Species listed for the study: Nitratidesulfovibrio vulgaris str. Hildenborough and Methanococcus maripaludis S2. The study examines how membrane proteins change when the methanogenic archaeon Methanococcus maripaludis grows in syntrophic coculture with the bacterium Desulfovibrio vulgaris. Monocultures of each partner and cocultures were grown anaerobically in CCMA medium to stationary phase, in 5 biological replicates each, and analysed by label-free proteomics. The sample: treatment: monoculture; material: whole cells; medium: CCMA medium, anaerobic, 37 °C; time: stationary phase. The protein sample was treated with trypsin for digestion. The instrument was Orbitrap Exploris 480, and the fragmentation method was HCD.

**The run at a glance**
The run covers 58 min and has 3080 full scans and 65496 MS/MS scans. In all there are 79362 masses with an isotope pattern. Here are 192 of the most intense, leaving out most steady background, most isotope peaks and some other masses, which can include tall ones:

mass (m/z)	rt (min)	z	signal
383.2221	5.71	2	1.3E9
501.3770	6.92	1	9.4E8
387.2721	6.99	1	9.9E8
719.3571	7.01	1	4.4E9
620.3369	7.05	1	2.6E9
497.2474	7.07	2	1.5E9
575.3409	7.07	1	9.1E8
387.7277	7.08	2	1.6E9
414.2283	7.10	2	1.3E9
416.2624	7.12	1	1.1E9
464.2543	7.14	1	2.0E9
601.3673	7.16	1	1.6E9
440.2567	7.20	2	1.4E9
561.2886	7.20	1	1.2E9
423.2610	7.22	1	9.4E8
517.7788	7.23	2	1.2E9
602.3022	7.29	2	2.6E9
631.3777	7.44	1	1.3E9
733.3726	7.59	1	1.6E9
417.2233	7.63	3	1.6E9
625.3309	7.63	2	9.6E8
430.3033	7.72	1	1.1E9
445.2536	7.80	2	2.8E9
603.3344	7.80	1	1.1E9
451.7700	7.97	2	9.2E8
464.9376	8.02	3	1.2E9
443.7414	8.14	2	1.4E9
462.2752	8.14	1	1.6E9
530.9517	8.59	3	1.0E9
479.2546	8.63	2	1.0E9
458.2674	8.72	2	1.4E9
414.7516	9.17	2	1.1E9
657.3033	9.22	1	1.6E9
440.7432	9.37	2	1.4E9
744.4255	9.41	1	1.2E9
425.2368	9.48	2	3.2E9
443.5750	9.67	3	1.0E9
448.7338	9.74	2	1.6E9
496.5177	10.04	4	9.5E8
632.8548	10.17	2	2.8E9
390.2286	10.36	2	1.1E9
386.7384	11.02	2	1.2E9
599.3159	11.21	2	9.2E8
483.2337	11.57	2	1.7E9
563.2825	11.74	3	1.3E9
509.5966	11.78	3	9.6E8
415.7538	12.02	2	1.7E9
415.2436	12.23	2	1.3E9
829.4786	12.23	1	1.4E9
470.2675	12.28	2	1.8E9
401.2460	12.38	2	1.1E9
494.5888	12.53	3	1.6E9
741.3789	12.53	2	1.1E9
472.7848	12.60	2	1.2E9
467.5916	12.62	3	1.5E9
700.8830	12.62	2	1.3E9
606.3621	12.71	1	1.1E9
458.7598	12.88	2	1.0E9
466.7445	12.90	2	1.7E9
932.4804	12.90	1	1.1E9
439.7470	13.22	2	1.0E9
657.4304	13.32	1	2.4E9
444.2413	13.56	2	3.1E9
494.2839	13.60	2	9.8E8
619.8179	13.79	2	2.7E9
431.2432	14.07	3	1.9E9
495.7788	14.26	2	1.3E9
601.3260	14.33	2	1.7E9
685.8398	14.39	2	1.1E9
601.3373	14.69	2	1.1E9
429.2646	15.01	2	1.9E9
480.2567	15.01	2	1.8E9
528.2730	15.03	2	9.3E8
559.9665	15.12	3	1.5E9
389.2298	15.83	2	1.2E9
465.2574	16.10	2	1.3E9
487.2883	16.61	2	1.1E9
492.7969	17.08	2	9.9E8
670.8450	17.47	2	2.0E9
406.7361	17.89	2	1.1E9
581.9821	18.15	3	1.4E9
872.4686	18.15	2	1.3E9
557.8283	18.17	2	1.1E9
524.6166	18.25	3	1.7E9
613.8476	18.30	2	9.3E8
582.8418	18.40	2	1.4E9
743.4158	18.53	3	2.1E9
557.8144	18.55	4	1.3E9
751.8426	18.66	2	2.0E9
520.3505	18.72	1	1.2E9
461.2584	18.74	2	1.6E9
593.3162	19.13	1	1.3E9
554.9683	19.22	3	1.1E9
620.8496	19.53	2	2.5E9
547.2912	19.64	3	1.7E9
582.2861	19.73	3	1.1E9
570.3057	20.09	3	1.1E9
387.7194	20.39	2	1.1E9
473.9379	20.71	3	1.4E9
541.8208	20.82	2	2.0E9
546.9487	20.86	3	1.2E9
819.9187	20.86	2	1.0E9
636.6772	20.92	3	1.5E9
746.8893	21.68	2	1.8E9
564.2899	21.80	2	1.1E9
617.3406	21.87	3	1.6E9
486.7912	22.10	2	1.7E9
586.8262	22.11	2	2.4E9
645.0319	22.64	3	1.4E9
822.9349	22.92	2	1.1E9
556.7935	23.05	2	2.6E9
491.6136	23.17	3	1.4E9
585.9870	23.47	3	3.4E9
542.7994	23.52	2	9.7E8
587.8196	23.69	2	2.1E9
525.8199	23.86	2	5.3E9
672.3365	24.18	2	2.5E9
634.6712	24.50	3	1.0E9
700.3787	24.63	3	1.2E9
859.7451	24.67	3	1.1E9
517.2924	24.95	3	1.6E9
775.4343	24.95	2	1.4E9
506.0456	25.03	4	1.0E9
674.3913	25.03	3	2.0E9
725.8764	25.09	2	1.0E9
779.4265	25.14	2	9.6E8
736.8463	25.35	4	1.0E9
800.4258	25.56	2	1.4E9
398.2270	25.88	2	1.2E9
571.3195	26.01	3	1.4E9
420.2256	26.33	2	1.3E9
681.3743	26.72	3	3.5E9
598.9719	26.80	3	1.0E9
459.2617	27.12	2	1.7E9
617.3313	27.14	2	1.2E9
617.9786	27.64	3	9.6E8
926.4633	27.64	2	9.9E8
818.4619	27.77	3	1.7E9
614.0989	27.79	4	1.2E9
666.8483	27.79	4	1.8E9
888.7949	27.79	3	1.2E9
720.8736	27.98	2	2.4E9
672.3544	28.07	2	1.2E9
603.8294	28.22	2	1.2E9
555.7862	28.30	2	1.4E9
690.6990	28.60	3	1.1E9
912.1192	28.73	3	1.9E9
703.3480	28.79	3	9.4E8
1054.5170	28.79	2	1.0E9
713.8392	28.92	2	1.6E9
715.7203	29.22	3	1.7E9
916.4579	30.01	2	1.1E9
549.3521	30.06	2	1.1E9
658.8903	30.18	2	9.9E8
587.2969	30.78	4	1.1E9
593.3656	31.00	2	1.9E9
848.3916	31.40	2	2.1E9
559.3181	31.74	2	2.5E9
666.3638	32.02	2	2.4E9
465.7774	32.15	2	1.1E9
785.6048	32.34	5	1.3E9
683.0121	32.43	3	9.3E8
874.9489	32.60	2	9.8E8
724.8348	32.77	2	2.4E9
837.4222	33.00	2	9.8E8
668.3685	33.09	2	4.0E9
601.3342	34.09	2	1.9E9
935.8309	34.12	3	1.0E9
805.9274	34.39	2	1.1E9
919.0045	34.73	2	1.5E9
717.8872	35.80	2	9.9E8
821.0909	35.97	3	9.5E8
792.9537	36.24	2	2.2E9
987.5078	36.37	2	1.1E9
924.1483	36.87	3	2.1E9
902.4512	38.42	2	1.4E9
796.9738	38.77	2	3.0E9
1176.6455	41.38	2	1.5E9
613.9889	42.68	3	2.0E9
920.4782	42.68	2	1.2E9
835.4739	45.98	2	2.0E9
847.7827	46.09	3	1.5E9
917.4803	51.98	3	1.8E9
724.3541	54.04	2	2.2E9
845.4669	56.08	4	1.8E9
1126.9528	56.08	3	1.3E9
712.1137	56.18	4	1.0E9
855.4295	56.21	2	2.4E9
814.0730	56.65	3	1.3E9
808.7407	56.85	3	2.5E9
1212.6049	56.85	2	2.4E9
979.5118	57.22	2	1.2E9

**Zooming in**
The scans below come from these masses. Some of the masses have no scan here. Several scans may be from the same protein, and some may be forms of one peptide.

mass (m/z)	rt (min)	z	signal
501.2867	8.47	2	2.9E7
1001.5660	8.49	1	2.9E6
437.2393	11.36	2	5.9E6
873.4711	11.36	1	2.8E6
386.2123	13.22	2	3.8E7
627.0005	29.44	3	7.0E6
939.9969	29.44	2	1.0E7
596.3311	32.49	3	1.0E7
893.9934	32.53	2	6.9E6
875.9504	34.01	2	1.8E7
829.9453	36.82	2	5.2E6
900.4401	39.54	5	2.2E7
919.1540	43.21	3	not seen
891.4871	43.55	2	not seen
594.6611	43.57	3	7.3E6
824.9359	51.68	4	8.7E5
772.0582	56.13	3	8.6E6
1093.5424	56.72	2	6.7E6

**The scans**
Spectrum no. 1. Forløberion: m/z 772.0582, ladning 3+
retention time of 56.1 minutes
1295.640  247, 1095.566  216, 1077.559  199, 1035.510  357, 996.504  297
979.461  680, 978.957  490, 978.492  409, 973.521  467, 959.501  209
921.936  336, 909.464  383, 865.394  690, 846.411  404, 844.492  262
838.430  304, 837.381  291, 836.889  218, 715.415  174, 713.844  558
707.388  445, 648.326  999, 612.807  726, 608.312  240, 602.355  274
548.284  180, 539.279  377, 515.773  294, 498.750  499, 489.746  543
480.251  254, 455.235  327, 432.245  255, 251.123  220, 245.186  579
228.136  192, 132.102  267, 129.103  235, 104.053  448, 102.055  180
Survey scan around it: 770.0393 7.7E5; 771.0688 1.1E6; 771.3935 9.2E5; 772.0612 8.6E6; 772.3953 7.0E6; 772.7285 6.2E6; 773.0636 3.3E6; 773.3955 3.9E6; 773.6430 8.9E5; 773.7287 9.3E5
First choice: KAHGDVVMASVEAMMDGINLLI (prob. 99%)
What each peak is: 132.102 y1, 245.186 y2, 608.312 b6, 707.388 b7, 838.430 b8, 909.464 b9, 455.235 b9²⁺, 996.504 b10, 498.750 b10²⁺, 1095.566 b11, 548.284 b11²⁺, 612.807 b12²⁺, 1295.640 b13, 648.326 b13²⁺, 713.844 b14²⁺, 836.889 b16²⁺, 865.394 b17²⁺, 921.936 b18²⁺, 978.957 b19²⁺, 1035.510 b20²⁺, 978.492 b10-H2O, 979.461 b10-NH3, 489.746 b10-H2O²⁺, 1077.559 b11-H2O, 539.279 b11-H2O²⁺, 228.136 internal-IN, 102.055 imm. E, 104.053 imm. M
Likely interfering peptide: VSRDAAVM(ox)LAEALEEIAVDVAK, 3+, precursor 772.74. Ions: 432.245 y4, 602.355 y6, 959.501 b9, 973.521 y9

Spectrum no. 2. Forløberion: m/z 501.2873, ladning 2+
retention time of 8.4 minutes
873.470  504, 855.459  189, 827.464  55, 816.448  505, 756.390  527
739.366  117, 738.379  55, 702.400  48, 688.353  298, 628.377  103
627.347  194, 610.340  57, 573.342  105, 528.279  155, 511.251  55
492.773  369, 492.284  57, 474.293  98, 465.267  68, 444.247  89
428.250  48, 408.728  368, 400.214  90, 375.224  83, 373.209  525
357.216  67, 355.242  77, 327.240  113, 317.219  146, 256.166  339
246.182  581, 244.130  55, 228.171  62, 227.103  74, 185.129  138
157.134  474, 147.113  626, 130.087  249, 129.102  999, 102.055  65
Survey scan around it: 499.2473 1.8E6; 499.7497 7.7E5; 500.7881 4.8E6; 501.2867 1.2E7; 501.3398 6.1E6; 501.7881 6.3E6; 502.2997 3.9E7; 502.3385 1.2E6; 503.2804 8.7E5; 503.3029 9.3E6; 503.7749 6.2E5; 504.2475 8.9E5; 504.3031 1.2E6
First choice: KGNEVVEVK (prob. 99%)
What each peak is: 147.113 y1, 246.182 y2, 375.224 y3, 474.293 y4, 702.400 y6, 816.448 y7, 408.728 y7²⁺, 873.470 y8, 528.279 b5, 627.347 b6, 756.390 b7, 855.459 b8, 129.102 y1-H2O, 130.087 y1-NH3, 228.171 y2-H2O, 357.216 y3-H2O, 400.214 y7-NH3²⁺, 511.251 b5-NH3, 738.379 b7-H2O, 739.366 b7-NH3, 827.464 a8, 492.284 p-H2O²⁺, 492.773 p-NH3²⁺, 102.055 imm. E

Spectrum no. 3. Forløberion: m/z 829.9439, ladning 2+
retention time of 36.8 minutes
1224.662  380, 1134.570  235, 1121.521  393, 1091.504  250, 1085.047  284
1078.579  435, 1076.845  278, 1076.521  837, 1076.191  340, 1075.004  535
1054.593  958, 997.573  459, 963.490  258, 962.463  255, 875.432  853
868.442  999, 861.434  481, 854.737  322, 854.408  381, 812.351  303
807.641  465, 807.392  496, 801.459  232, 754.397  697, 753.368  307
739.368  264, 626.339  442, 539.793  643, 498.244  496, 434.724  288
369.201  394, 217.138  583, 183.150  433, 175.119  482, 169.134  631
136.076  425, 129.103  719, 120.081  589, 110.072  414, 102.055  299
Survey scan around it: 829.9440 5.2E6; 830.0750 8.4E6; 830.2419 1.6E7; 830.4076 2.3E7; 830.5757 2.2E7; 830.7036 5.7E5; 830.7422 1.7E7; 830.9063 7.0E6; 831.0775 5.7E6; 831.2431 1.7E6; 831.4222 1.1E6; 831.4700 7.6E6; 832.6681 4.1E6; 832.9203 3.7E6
First choice: EAAYGLGPVDAAINAVK (prob. 60%)
What each peak is: 801.459 y8, 997.573 y10, 1054.593 y11, 129.103 y1-H2O, 102.055 a1, 136.076 imm. Y

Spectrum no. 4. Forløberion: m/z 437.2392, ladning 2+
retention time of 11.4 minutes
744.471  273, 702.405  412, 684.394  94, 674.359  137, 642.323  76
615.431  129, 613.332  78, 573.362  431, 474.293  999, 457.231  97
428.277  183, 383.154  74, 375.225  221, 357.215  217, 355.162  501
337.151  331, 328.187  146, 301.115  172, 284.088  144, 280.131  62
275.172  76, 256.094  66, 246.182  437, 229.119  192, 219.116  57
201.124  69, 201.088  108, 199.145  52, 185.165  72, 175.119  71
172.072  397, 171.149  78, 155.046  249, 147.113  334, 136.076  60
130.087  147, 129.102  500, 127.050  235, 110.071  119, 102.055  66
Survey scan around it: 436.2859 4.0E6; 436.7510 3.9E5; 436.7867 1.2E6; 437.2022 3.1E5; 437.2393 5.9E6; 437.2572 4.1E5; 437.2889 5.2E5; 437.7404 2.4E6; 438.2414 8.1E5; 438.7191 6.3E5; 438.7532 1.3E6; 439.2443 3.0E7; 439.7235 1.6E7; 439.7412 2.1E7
Against scan 2, the neutral mass is about 128.10 Da lighter. Shared peaks include that scan's y1, y2, y3, y4 and y6.
First choice: GNEVVEVK (prob. 99%)
What each peak is: 147.113 y1, 246.182 y2, 375.225 y3, 474.293 y4, 573.362 y5, 702.405 y6, 172.072 b2, 301.115 b3, 129.102 y1-H2O, 130.087 y1-NH3, 357.215 y3-H2O, 684.394 y6-H2O, 155.046 b2-NH3, 284.088 b3-NH3, 383.154 b4-NH3, 171.149 internal-VV-CO, 199.145 internal-VV, 201.124 internal-EV-CO, 229.119 internal-EV, 328.187 internal-EVV, 457.231 internal-EVVE, 102.055 imm. E

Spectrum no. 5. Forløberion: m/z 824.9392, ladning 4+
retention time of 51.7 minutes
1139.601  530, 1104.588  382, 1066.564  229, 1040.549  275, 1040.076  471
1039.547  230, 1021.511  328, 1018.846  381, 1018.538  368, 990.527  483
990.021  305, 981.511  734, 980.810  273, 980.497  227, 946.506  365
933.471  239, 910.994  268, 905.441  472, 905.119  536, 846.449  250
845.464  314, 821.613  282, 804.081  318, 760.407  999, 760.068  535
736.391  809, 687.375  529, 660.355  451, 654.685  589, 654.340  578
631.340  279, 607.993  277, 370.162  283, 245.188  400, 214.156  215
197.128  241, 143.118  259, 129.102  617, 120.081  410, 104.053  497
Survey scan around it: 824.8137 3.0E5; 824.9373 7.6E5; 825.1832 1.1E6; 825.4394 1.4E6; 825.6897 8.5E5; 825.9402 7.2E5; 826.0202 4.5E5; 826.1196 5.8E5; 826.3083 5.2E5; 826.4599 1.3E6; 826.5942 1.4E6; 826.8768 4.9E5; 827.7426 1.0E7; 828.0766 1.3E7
Compared with scan 1, this peptide measures about 982.57 Da heavier. Recurring here: scan 1's y2. Shifted by that mass, divided by the ion's charge: that scan's b9²⁺ to 946.506 (b18²⁺ here), b10²⁺ to 990.021 (b19²⁺ here), b13²⁺ to 1139.601 (b22²⁺ here).
First choice: KGNEVVEVKKAHGDVVMASVEAMMDGINLLI (prob. 90%)
What each peak is: 245.188 y2, 845.464 b16²⁺, 910.994 b17²⁺, 946.506 b18²⁺, 631.340 b18³⁺, 990.021 b19²⁺, 660.355 b19³⁺, 1039.547 b20²⁺, 736.391 b21³⁺, 1139.601 b22²⁺, 760.068 b22³⁺, 980.497 b28³⁺, 981.511 b19-NH3²⁺, 104.053 imm. M, 760.407 b22³⁺ 13C, 990.527 b19²⁺ 13C

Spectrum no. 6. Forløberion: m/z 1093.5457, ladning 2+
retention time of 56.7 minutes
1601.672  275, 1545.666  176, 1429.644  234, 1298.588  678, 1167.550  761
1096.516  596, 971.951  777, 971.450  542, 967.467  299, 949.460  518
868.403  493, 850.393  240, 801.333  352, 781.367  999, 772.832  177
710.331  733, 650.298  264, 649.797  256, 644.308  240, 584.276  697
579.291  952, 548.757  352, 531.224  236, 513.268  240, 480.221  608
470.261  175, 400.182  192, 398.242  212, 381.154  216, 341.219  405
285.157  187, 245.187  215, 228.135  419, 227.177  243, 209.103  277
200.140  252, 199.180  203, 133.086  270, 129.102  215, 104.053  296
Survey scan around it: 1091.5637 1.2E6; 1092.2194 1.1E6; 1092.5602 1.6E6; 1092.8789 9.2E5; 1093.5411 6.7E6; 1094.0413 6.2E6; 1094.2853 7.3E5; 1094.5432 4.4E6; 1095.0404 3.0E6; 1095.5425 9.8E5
Compared with scan 1, the neutral mass is about 128.08 Da lighter. Shared peaks include scan 1's y2. Shifted by that mass, divided by the ion's charge: scan 1's b12²⁺ to 548.757 (b11²⁺ here), b13 to 1167.550 (b12 here), b13²⁺ to 584.276 (b12²⁺ here), b14²⁺ to 649.797 (b13²⁺ here).
First choice: AHGDVVMASVEAMMDGINLLI (prob. 99%)
What each peak is: 245.187 y2, 209.103 b2, 381.154 b4, 480.221 b5, 579.291 b6, 710.331 b7, 781.367 b8, 868.403 b9, 967.467 b10, 1096.516 b11, 548.757 b11²⁺, 1167.550 b12, 584.276 b12²⁺, 1298.588 b13, 649.797 b13²⁺, 1429.644 b14, 772.832 b15²⁺, 1601.672 b16, 971.450 b19²⁺, 227.177 y2-H2O, 850.393 b9-H2O, 949.460 b10-H2O, 200.140 internal-IN-CO, 228.135 internal-IN, 285.157 internal-GIN, 341.219 internal-INL, 398.242 internal-GINL, 400.182 internal-DGIN, 104.053 imm. M, 650.298 b13²⁺ 13C, 971.951 b19²⁺ 13C

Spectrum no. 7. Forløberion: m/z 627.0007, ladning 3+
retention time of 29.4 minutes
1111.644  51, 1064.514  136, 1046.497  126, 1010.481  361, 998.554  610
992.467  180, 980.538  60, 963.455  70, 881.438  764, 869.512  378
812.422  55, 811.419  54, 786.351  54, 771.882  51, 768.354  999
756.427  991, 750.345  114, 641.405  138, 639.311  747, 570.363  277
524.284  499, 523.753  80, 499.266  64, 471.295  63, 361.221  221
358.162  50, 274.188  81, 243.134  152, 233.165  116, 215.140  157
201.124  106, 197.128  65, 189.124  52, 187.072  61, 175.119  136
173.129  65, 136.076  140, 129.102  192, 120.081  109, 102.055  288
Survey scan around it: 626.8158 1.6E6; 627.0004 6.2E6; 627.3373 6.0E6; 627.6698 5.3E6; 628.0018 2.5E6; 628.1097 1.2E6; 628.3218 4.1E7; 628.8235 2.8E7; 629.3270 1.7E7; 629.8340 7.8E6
First choice: KALTGVADIELEDYSVR (prob. 99%)
What each peak is: 175.119 y1, 274.188 y2, 361.221 y3, 524.284 y4, 639.311 y5, 768.354 y6, 881.438 y7, 1010.481 y8, 471.295 b5, 570.363 b6, 641.405 b7, 756.427 b8, 869.512 b9, 998.554 b10, 1111.644 b11, 750.345 y6-H2O, 992.467 y8-H2O, 980.538 b10-H2O, 187.072 internal-AD, 197.128 internal-LT-H2O, 215.140 internal-LT, 243.134 internal-IE, 358.162 internal-DIE, 102.055 imm. E, 136.076 imm. Y

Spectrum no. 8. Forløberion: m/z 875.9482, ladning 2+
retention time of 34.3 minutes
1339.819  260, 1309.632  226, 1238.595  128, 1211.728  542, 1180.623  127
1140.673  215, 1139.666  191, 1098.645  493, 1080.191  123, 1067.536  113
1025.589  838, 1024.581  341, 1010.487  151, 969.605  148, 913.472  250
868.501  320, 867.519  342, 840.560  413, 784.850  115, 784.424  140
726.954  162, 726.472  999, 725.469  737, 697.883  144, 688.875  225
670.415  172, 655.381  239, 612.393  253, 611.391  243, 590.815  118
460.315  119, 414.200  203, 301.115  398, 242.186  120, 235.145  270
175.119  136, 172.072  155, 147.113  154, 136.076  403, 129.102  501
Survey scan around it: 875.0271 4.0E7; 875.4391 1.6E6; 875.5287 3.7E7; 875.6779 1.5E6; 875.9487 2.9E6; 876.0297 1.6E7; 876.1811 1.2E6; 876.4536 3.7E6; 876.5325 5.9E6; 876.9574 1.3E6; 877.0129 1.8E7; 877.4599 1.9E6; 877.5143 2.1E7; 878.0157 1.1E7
First choice: ALTGVADIELEDYSVR (prob. 90%)
What each peak is: 175.119 y1, 1010.487 y8, 1238.595 y10, 1309.632 y11, 136.076 imm. Y

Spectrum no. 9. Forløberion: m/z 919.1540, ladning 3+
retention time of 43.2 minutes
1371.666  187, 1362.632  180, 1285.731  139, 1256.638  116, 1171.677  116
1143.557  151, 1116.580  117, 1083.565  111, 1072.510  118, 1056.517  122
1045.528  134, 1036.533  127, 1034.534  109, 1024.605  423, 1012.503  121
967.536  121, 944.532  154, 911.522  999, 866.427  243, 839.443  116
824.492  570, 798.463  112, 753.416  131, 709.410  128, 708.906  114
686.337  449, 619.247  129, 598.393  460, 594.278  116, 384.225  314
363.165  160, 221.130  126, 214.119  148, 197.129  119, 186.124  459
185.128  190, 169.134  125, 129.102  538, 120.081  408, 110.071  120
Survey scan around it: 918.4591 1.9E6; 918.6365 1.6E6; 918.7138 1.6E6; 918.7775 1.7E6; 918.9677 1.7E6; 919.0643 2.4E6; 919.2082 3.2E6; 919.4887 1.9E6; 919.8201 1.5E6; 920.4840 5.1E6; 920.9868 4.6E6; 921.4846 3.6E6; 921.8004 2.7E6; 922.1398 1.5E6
First choice: none found

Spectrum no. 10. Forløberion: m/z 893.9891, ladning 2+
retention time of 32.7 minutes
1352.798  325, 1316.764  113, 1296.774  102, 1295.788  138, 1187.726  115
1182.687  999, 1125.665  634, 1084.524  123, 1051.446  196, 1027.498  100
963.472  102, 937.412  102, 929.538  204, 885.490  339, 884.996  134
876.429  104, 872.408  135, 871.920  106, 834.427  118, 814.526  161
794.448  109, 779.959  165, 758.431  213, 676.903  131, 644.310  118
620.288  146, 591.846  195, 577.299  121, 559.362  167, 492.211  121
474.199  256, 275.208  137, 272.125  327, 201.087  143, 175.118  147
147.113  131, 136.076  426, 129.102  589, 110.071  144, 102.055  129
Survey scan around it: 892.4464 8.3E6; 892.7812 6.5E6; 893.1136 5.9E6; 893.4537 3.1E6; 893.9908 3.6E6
First choice: EAAYGLGPVDAAINAVKK (prob. 99%)
What each peak is: 147.113 y1, 275.208 y2, 559.362 y5, 929.538 y9, 1125.665 y11, 1182.687 y12, 591.846 y12²⁺, 1352.798 y14, 676.903 y14²⁺, 758.431 y15²⁺, 201.087 b2, 272.125 b3, 492.211 b5, 129.102 y1-H2O, 474.199 b5-H2O, 644.310 b7-H2O, 102.055 a1, 136.076 imm. Y

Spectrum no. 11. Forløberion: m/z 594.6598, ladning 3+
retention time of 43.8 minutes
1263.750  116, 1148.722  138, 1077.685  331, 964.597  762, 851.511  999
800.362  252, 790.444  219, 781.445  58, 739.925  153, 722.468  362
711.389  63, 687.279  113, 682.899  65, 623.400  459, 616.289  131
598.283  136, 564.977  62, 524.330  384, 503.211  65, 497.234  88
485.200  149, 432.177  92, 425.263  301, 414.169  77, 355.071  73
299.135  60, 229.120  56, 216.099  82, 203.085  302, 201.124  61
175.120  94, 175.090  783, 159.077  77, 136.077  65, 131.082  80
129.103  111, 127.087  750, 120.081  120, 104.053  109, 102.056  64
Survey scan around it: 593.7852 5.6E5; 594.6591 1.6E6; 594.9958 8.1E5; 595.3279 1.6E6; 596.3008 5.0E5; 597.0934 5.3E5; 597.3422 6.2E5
First choice: AMTGGTDALIEVVVHLR (prob. 99%)
What each peak is: 175.120 y1, 425.263 y3, 524.330 y4, 623.400 y5, 722.468 y6, 851.511 y7, 964.597 y8, 1077.685 y9, 1148.722 y10, 1263.750 y11, 682.899 y12²⁺, 739.925 y14²⁺, 790.444 y15²⁺, 203.085 b2, 781.445 y15-H2O²⁺, 687.279 b8-H2O, 800.362 b9-H2O, 175.090 a2, 131.082 internal-TG-CO, 159.077 internal-TG, 201.124 internal-EV-CO, 216.099 internal-TGG, 229.120 internal-EV, 102.056 imm. E, 104.053 imm. M

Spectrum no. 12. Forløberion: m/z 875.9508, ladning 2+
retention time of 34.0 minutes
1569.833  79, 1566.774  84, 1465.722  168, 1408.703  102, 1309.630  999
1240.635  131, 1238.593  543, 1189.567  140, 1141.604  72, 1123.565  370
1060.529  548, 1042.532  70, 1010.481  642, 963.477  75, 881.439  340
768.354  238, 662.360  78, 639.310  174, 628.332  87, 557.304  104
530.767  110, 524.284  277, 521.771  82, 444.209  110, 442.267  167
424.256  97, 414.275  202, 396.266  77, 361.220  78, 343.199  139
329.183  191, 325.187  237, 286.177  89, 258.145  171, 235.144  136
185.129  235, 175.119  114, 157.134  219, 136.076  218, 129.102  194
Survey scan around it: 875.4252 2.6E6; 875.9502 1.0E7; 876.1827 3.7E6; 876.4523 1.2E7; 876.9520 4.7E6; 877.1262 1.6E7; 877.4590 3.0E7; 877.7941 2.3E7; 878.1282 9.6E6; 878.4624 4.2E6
Same precursor as scan 8 and at about the same time. Shared peaks include that scan's y1, y8, y10 and y11.
First choice: ALTGVADIELEDYSVR (prob. 99%)
What each peak is: 175.119 y1, 361.220 y3, 524.284 y4, 639.310 y5, 768.354 y6, 881.439 y7, 1010.481 y8, 1123.565 y9, 1238.593 y10, 1309.630 y11, 1408.703 y12, 1465.722 y13, 1566.774 y14, 185.129 b2, 286.177 b3, 343.199 b4, 442.267 b5, 628.332 b7, 325.187 b4-H2O, 424.256 b5-H2O, 157.134 a2, 414.275 a5, 258.145 internal-TGV, 329.183 internal-TGVA, 136.076 imm. Y

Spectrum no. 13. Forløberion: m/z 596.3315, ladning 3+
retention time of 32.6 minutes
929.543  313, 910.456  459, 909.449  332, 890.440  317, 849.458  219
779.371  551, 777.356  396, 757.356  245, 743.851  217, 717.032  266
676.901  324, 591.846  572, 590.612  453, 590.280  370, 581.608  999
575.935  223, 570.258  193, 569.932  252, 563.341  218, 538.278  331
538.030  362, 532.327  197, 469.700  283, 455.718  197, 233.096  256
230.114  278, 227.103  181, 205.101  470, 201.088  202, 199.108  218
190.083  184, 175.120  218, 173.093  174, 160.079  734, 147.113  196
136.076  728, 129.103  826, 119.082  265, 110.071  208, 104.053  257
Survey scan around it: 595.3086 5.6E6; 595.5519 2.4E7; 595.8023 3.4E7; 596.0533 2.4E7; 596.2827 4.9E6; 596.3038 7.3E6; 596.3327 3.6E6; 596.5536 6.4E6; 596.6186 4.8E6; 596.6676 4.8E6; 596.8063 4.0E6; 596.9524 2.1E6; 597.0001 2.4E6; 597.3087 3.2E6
The same neutral mass as scan 10, at another charge and at about the same time. Recurring here: scan 10's b2, y1, y9, y12²⁺ and y14²⁺.
First choice: EAAYGLGPVDAAINAVKK (prob. 90%)
What each peak is: 147.113 y1, 929.543 y9, 563.341 y11²⁺, 591.846 y12²⁺, 676.901 y14²⁺, 201.088 b2, 129.103 y1-H2O, 173.093 a2, 136.076 imm. Y

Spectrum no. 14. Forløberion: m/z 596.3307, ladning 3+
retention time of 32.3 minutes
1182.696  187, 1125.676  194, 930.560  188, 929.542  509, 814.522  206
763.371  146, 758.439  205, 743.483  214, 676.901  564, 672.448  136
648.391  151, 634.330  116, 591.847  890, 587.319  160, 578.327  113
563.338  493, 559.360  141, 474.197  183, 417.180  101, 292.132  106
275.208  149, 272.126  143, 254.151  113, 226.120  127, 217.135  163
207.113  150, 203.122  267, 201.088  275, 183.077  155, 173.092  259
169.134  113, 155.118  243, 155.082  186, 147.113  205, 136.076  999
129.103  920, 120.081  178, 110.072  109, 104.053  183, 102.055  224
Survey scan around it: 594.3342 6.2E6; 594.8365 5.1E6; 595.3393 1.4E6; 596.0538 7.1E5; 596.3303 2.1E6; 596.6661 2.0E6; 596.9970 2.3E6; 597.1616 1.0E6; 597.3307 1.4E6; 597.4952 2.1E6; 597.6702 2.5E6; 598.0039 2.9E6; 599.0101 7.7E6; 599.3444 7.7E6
The same precursor as scan 13 and at about the same time. Shared peaks include scan 13's b2, y1, y9, y11²⁺, y12²⁺ and y14²⁺.
First choice: EAAYGLGPVDAAINAVKK (prob. 99%)
What each peak is: 147.113 y1, 275.208 y2, 559.360 y5, 672.448 y6, 743.483 y7, 814.522 y8, 929.542 y9, 1125.676 y11, 563.338 y11²⁺, 1182.696 y12, 591.847 y12²⁺, 648.391 y13²⁺, 676.901 y14²⁺, 758.439 y15²⁺, 201.088 b2, 272.126 b3, 129.103 y1-H2O, 183.077 b2-H2O, 417.180 b4-H2O, 474.197 b5-H2O, 102.055 a1, 173.092 a2, 155.082 internal-GP, 254.151 internal-GPV, 292.132 internal-AYG, 136.076 imm. Y

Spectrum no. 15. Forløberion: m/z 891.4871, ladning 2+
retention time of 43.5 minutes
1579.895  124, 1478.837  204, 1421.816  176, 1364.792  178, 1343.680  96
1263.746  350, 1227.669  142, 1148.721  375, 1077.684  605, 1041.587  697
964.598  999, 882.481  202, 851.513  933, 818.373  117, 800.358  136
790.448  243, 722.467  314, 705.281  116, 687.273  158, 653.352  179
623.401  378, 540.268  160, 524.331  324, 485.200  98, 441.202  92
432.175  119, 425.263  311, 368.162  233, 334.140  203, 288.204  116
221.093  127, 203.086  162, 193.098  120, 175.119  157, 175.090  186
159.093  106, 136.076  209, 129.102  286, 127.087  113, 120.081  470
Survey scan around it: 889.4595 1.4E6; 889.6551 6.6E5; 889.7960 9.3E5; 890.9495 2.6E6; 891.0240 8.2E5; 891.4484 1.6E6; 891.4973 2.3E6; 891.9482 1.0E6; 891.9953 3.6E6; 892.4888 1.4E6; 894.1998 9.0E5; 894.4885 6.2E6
The same neutral mass as scan 11, at another charge and at about the same time. The peaks in common include scan 11's y5, y6, y7, y8, y9, y10, y11 and y15²⁺.
First choice: AMTGGTDALIEVVVHLR (prob. 99%)
What each peak is: 175.119 y1, 288.204 y2, 425.263 y3, 524.331 y4, 623.401 y5, 722.467 y6, 851.513 y7, 964.598 y8, 1077.684 y9, 1148.721 y10, 1263.746 y11, 1364.792 y12, 1421.816 y13, 1478.837 y14, 1579.895 y15, 790.448 y15²⁺, 203.086 b2, 818.373 b9, 687.273 b8-H2O, 800.358 b9-H2O, 175.090 a2, 882.481 p-H2O²⁺

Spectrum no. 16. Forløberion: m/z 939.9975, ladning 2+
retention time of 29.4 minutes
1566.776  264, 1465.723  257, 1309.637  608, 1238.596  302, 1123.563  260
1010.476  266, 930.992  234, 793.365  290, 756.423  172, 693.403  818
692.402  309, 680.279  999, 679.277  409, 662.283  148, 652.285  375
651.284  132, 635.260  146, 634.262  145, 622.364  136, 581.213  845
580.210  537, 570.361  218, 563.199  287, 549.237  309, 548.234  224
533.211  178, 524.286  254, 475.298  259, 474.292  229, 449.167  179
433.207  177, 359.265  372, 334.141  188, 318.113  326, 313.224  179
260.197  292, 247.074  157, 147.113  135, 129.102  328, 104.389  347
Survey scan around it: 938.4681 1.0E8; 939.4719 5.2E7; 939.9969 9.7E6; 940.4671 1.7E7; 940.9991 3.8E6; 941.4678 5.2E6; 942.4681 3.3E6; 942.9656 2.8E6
The same neutral mass as scan 7, at another charge and at about the same time. The peaks in common include scan 7's b6, b8, y4 and y8.
First choice: KALTGVADIELEDYSVR (prob. 90%)
What each peak is: 524.286 y4, 1010.476 y8, 1123.563 y9, 1238.596 y10, 1309.637 y11, 1465.723 y13, 1566.776 y14, 313.224 b3, 570.361 b6, 756.423 b8, 930.992 p-H2O²⁺

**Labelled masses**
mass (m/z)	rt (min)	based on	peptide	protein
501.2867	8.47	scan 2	KGNEVVEVK	cimA
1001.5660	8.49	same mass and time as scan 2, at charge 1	KGNEVVEVK	cimA
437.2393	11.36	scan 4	GNEVVEVK	cimA
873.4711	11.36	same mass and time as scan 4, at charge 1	GNEVVEVK	cimA
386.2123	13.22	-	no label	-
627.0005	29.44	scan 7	KALTGVADIELEDYSVR	cimA
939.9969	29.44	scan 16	KALTGVADIELEDYSVR	cimA
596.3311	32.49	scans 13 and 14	EAAYGLGPVDAAINAVKK	cimA
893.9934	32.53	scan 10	EAAYGLGPVDAAINAVKK	cimA
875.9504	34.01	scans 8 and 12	ALTGVADIELEDYSVR	cimA
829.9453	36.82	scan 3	EAAYGLGPVDAAINAVK (uncertain)	cimA, if the peptide is right
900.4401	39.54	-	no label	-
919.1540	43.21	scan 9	no label	-
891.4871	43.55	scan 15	AMTGGTDALIEVVVHLR	cimA
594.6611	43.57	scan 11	AMTGGTDALIEVVVHLR	cimA
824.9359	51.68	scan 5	KGNEVVEVKKAHGDVVMASVEAMMDGINLLI	cimA
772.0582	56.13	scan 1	KAHGDVVMASVEAMMDGINLLI	cimA
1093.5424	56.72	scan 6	AHGDVVMASVEAMMDGINLLI	cimA

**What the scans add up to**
- Scans 1, 2, 4, 5, 6, 7, 8, 10, 11, 12, 13, 14, 15 and 16: 9 peptides of Putative (R)-citramalate synthase CimA (cimA, Q6LYH3). These scans cover residues 411-492 of its 492 residues. Scan 3 may belong here too.